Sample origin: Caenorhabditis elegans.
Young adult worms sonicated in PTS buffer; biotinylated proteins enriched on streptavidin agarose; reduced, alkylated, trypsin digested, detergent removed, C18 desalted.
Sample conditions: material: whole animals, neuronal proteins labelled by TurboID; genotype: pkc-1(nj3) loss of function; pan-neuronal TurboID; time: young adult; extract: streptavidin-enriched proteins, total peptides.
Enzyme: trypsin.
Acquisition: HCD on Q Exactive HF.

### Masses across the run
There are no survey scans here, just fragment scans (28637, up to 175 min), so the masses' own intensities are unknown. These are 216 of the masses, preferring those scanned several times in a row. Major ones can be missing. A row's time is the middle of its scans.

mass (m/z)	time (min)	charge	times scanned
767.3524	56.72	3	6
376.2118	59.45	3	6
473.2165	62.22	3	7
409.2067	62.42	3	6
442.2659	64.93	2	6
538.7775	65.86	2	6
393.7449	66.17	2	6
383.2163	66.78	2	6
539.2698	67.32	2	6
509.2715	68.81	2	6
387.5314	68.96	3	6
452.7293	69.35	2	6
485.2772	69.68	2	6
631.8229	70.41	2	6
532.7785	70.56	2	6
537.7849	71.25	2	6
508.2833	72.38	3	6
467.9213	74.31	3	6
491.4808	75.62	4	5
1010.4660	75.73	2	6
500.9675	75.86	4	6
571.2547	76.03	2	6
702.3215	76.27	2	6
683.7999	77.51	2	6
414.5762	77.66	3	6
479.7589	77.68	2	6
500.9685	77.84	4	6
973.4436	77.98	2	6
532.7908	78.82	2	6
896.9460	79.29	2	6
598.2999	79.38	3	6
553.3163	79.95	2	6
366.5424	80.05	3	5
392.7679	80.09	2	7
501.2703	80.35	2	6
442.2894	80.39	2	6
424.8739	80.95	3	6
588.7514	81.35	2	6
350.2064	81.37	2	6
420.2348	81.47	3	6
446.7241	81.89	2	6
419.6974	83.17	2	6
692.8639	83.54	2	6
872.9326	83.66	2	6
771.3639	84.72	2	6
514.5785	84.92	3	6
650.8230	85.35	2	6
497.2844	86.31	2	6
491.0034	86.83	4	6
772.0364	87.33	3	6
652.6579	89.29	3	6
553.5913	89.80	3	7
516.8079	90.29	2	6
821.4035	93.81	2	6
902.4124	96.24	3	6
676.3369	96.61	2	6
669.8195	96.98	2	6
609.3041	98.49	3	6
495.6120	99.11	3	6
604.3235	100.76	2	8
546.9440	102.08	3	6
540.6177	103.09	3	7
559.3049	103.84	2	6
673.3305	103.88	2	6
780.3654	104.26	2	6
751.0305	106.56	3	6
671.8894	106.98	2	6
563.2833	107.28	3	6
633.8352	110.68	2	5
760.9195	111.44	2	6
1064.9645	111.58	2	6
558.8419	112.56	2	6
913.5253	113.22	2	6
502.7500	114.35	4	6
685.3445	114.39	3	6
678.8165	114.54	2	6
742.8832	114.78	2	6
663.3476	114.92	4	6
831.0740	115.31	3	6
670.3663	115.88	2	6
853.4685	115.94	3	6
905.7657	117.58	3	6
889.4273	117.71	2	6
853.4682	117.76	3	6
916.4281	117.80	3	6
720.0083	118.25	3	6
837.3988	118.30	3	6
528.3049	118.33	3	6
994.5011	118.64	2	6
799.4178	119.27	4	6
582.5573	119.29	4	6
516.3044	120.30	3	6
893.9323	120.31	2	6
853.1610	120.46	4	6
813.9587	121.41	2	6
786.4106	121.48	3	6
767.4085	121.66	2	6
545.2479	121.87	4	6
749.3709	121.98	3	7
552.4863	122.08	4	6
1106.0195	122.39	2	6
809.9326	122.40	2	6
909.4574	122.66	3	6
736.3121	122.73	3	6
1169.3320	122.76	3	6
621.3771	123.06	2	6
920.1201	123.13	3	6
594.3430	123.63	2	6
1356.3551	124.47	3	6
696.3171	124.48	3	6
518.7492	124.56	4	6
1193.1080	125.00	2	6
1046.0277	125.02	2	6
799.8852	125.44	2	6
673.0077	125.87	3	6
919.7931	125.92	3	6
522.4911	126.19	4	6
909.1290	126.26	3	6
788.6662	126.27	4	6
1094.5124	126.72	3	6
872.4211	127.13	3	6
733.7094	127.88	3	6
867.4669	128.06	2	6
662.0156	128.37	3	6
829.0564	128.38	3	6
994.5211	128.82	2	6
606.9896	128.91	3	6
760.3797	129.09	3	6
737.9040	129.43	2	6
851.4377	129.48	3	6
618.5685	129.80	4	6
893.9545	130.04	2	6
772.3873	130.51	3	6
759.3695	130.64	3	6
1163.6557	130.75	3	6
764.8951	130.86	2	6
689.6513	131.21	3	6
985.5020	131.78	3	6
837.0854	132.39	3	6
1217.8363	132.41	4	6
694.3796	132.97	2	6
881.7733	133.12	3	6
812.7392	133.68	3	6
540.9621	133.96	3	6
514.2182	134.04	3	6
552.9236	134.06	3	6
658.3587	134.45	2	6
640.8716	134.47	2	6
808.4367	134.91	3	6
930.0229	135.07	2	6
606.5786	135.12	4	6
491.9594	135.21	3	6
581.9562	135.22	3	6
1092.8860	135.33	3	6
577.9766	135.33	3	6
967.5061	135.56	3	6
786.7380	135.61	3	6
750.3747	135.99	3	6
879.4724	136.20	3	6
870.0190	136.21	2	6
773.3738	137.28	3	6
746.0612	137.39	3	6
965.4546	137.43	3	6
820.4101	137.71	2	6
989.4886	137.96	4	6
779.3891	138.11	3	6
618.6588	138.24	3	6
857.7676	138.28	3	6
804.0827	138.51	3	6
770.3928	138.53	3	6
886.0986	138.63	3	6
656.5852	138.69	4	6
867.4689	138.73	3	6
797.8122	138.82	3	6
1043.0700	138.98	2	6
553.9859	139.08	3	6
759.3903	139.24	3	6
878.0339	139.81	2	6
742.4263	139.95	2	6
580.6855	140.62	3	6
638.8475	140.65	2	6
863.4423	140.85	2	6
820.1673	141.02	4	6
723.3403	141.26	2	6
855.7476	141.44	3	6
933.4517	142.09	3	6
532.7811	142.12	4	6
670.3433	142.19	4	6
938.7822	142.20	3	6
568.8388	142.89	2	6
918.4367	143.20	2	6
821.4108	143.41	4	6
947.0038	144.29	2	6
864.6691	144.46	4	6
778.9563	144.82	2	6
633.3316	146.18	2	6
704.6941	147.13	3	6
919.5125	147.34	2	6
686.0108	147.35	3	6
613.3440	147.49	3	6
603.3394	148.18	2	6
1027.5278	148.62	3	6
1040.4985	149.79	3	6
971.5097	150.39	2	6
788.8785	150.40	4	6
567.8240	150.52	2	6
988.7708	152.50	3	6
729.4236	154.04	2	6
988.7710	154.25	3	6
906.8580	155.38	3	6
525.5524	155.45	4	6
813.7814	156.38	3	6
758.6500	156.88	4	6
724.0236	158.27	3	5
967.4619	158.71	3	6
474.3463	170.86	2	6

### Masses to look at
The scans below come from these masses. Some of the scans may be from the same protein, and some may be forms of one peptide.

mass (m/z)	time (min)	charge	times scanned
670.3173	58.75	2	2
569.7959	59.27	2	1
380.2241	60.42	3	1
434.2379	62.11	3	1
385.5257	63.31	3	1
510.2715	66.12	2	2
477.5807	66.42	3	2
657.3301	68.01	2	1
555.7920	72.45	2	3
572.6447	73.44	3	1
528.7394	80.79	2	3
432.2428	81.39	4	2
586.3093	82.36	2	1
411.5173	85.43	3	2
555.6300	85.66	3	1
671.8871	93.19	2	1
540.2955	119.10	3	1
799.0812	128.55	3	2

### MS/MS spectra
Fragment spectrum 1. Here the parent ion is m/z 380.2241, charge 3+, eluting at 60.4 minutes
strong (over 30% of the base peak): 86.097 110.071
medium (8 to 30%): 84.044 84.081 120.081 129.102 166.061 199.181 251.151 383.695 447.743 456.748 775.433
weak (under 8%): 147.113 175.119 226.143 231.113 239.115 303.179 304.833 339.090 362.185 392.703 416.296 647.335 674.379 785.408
Fragment ions: imm. E-H2O (84.044); imm. K-NH3 (84.081); imm. L/I (86.097); imm. H (110.071); y1-H2O (129.102); y1 (147.113); a2 (199.181); int(HT) (239.115); int(IH) (251.151); y7(3+) (304.833); b6(2+) (362.185); y3 (416.296); y7-H2O(2+) (447.743); y7(2+) (456.748); y5 (674.379); y6 (775.433)
Interpretation: LIHTEEIRK
Certainty: high, 99%

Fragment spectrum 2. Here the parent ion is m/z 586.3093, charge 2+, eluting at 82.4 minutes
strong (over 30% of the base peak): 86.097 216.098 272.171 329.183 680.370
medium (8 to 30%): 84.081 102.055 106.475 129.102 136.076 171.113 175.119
Fragment ions: imm. L/I (86.097); imm. Y (136.076); y1 (175.119); b2 (216.098); y2 (272.171); b3 (329.183); y6 (680.370)
Interpretation: TNIYPVPDPR
Certainty: high, 99%

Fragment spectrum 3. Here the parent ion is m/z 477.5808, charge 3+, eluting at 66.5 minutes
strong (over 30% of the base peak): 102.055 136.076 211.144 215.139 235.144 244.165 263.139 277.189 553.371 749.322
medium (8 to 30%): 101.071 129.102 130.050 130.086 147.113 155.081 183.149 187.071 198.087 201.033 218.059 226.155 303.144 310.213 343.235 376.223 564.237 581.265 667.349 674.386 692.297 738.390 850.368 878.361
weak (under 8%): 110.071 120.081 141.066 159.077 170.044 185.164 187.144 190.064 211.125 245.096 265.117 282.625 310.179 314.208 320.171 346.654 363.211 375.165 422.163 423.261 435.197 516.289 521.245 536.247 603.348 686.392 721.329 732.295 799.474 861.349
Fragment ions: imm. Q (101.071); imm. E (102.055); y1-H2O (129.102); y1-NH3 (130.086); imm. Y (136.076); y1 (147.113); int(GE-CO) (159.077); int(PI-CO) (183.149); int(GE) (187.071); int(PI) (211.144); y2-H2O (226.155); y2 (244.165); y5(2+) (277.189); b4(2+) (282.625); b2-NH3 (303.144); int(PIV) (310.213); b2 (320.171); y3 (343.235); b5(2+) (346.654); b6(2+) (375.165); b3 (435.197); b9-NH3(2+) (536.247); y5 (553.371); b4 (564.237); b5 (692.297); a6 (721.329); b6-NH3 (732.295); b6 (749.322); a7 (850.368); b7 (878.361)
Interpretation: YRDEQGEPIVPK
Certainty: high, 99%

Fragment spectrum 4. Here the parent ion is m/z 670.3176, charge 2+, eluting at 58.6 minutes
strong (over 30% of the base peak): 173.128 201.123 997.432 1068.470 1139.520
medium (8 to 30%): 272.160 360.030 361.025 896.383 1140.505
Fragment ions: a2 (173.128); b2 (201.123); b3 (272.160); y8 (896.383); y9 (997.432); y10 (1068.470); y11 (1139.520)
Interpretation: TVAATNMNSTSSR
Certainty: fairly high, 90%

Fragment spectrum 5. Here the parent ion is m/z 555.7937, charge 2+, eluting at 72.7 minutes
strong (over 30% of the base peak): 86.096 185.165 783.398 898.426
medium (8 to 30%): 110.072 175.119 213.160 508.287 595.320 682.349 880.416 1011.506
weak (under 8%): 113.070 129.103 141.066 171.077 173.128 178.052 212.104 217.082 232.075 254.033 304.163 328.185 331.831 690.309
Fragment ions: imm. L/I (86.096); y1 (175.119); a2 (185.165); b2 (213.160); int(DT) (217.082); b3 (328.185); y4 (508.287); y5 (595.320); y6 (682.349); y7 (783.398); y8-H2O (880.416); y8 (898.426); y9 (1011.506)
Interpretation: VLDTSSAYVR
Certainty: high, 99%

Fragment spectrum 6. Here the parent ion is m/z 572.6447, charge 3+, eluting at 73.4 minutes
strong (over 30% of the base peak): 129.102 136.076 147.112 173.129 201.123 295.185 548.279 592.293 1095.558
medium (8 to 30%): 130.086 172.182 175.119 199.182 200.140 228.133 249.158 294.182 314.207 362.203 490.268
Fragment ions: a2 (173.129); y1 (175.119); int(NI-CO) (200.140); b2 (201.123); int(NI) (228.133); b3 (314.207); y4 (490.268); y10(2+) (548.279); y10 (1095.558)
Interpretation: SILVAHPSGNIHEVSR
Certainty: fairly high, 90%

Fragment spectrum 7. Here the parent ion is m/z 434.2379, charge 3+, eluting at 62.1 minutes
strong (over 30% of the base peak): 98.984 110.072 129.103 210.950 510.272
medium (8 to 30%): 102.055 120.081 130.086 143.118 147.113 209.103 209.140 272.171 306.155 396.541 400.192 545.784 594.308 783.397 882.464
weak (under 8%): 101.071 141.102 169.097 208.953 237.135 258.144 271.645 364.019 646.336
Fragment ions: imm. Q (101.071); imm. E (102.055); imm. H (110.072); y1-H2O (129.103); y1-NH3 (130.086); y1 (147.113); y2-H2O (258.144); int(PAH) (306.155); y10(3+) (396.541); y8(2+) (510.272); y9(2+) (545.784); y10(2+) (594.308); y5 (646.336); y6 (783.397); y7 (882.464)
Interpretation: LPAHVHEQLEK
Certainty: high, 99%

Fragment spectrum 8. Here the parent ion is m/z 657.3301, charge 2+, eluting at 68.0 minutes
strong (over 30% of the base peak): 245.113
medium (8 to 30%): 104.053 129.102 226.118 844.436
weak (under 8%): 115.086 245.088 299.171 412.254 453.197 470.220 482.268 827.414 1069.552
Fragment ions: imm. M (104.053); int(QP) (226.118); y2 (245.113); y4-NH3 (453.197); y4 (470.220); int(KQPQ) (482.268); b8-NH3 (827.414); b8 (844.436); b10 (1069.552)
Interpretation: AGMTNLKQPQPE
Certainty: low, 60%
Alternative assignments: other [low, 40%]

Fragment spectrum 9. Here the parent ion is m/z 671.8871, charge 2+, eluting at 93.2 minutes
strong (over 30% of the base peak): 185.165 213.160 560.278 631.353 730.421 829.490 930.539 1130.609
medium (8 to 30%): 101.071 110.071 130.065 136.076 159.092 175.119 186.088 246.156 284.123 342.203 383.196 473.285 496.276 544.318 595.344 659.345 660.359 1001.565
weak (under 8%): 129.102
Fragment ions: y1 (175.119); a2 (185.165); int(GAG) (186.088); b2 (213.160); b3 (342.203); y5 (473.285); b5-H2O (496.276); y6 (544.318); b6-H2O (595.344); y7 (631.353); y8 (730.421); y9 (829.490); y10 (930.539); y12 (1130.609)
Interpretation: VLEATVVSAGAGLR
Certainty: high, 99%

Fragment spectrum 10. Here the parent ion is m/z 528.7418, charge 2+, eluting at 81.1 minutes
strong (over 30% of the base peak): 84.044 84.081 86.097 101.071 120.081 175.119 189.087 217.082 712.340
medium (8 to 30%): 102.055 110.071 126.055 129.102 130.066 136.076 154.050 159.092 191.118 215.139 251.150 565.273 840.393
Fragment ions: imm. E-H2O (84.044); imm. Q (101.071); imm. E (102.055); imm. F (120.081); y1 (175.119); a2 (189.087); b2 (217.082); y4 (565.273); y5 (712.340); y6 (840.393)
Interpretation: SEQFNFER
Certainty: high, 99%

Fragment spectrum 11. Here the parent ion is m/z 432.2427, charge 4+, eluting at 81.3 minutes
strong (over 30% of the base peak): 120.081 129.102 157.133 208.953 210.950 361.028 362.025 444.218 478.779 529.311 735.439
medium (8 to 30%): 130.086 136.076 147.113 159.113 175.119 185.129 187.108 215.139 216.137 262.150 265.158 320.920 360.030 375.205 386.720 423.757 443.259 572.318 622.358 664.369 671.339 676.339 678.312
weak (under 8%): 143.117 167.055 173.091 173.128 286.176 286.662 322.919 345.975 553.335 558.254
Fragment ions: y1 (175.119); y5(2+) (286.662); y7(2+) (386.720); y8(2+) (443.259); y4 (444.218); y9(2+) (478.779); b5 (558.254); y5 (572.318); b6 (671.339)
Interpretation: NEKGELVALTVKPGDR
Certainty: high, 99%

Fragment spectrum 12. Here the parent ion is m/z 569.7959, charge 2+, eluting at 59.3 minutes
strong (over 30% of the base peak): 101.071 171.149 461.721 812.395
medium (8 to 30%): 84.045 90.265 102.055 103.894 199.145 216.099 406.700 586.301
Fragment ions: imm. E-H2O (84.045); imm. Q (101.071); imm. E (102.055); a2 (171.149); b2 (199.145); y8(2+) (406.700); y9-H2O(2+) (461.721); y6 (586.301); y8 (812.395)
Interpretation: VVQPEGGEAPR
Certainty: medium, 80%
Alternative assignments: other [very low, 20%]

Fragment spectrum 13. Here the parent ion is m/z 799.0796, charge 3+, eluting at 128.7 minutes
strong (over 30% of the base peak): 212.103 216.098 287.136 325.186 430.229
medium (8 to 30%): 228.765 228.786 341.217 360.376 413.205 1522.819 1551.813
Fragment ions: int(PN) (212.103); b2 (216.098); b3 (287.136); int(LPN) (325.186); y4-NH3 (413.205); y4 (430.229)
Interpretation: SQAEPGLDQTRPFGIPTGLPNLS
Certainty: low, 60%
Alternative assignments: other [low, 40%]

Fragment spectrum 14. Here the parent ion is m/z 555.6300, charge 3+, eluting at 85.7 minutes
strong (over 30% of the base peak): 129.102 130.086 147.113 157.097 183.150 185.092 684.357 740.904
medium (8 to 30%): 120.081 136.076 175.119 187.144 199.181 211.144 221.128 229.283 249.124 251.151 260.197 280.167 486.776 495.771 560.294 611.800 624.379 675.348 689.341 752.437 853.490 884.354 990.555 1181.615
Fragment ions: imm. F (120.081); y1-H2O (129.102); y1-NH3 (130.086); y1 (147.113); a2 (157.097); int(PL-CO) (183.150); b2 (185.092); int(PL) (211.144); int(TF-CO) (221.128); int(TF) (249.124); int(LH) (251.151); y2 (260.197); b3-H2O (280.167); y8-H2O(2+) (486.776); y8(2+) (495.771); y9(2+) (560.294); y5 (624.379); b6 (675.348); y11(2+) (684.357); y12(2+) (740.904); y6 (752.437); y7 (853.490); y8 (990.555)
Interpretation: SPLTFEHTQNLHIK
Certainty: high, 99%

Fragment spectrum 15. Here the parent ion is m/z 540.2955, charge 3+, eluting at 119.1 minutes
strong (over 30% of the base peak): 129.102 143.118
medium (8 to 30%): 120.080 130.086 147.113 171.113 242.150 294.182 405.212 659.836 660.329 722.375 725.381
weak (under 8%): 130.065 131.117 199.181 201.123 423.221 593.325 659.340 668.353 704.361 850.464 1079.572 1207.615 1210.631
Fragment ions: imm. F (120.080); y1-H2O (129.102); y1-NH3 (130.086); a2 (143.118); y1 (147.113); b2 (171.113); int(IQ) (242.150); y2 (294.182); y3-H2O (405.212); y3 (423.221); y5 (593.325); y11-H2O(2+) (659.340); y11-NH3(2+) (659.836); y11(2+) (668.353); y6-H2O (704.361); y6 (722.375); y7 (850.464); b10-H2O (1079.572); y10 (1207.615)
Interpretation: GLIQEDLKEAVEFK
Certainty: high, 99%

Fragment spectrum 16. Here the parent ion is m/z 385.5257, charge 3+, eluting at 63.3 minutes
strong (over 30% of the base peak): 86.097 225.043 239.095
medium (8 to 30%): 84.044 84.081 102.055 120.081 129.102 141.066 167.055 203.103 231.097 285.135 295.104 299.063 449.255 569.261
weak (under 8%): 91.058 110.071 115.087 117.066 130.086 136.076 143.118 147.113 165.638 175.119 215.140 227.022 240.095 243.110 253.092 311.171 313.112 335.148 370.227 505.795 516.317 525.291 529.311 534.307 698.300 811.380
Fragment ions: imm. E-H2O (84.044); imm. L/I (86.097); imm. E (102.055); imm. H (110.071); y1 (175.119); b2 (215.140); y4(2+) (285.135); y2 (335.148); y4 (569.261); y5 (698.300); y6 (811.380)
Interpretation: ITELEPHC(cam)R
Certainty: high, 99%

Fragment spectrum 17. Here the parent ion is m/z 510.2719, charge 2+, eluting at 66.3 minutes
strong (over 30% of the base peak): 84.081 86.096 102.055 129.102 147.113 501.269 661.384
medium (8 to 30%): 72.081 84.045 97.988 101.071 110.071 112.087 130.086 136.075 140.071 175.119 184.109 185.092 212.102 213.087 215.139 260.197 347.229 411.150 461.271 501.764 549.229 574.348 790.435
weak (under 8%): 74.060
Fragment ions: imm. T (74.060); imm. E-H2O (84.045); imm. K-NH3 (84.081); imm. L/I (86.096); a1 (101.071); imm. E (102.055); y1-H2O (129.102); y1-NH3 (130.086); y1 (147.113); b2-H2O (212.102); b2-NH3 (213.087); y2 (260.197); y3 (347.229); y4 (461.271); precursor-H2O(2+) (501.269); precursor-NH3(2+) (501.764); y5 (574.348); y6 (661.384); y7 (790.435)
Interpretation: QTESLNSIK
Certainty: high, 99%

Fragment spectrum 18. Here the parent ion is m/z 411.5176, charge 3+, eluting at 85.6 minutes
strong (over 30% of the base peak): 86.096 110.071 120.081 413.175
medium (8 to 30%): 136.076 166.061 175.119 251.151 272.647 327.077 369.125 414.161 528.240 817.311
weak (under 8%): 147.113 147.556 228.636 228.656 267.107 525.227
Fragment ions: none made
Interpretation: unidentified

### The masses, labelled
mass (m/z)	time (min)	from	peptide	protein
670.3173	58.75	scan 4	TVAATNMNSTSSR	unc-104
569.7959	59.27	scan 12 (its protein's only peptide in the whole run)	VVQPEGGEAPR (uncertain)	ubxn-2, if the peptide is right (rests on one peptide)
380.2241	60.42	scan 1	LIHTEEIRK	unc-104
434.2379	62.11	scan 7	LPAHVHEQLEK	unc-104
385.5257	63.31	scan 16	ITELEPHC(cam)R	Y45G12B.3
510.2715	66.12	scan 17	QTESLNSIK	asb-2
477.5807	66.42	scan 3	YRDEQGEPIVPK	T25B9.9
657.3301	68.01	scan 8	AGMTNLKQPQPE (uncertain)	cct-6, if the peptide is right
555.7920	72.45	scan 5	VLDTSSAYVR	unc-104
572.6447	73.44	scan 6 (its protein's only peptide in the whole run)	SILVAHPSGNIHEVSR	emc-1 (rests on one peptide)
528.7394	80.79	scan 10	SEQFNFER	unc-104
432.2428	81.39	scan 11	NEKGELVALTVKPGDR	10 kDa heat shock protein, mitochondrial (Q965Q1)
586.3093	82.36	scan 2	TNIYPVPDPR	Y45G12B.3
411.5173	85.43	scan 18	no label	-
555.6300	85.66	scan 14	SPLTFEHTQNLHIK	unc-104
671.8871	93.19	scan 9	VLEATVVSAGAGLR	10 kDa heat shock protein, mitochondrial (Q965Q1)
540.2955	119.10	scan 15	GLIQEDLKEAVEFK	asb-2
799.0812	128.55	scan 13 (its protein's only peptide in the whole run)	SQAEPGLDQTRPFGIPTGLPNLS (uncertain)	timm-17B.1, if the peptide is right (rests on one peptide)

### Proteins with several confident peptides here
- Scans 1, 4, 5, 7, 10 and 14: 6 peptides of Kinesin-like protein unc-104 (unc-104, P23678). These scans cover residues 201-213, 399-409, 428-436, 961-974, 1000-1007 and 1265-1274 of its 1584 residues.
- Scans 2 and 16: 2 peptides of L-2-hydroxyglutarate dehydrogenase, mitochondrial (Y45G12B.3, Q9N4Z0). These scans cover residues 149-157 and 268-277 of its 433 residues.
- Scans 9 and 11: 2 peptides of 10 kDa heat shock protein, mitochondrial (CELE_Y22D7AL.10, Q965Q1). These scans cover residues 48-77 of its 108 residues.
- Scans 15 and 17: 2 peptides of ATP synthase F(0) complex subunit B2, mitochondrial (asb-2, Q19126). These scans cover residues 190-203 and 209-217 of its 305 residues.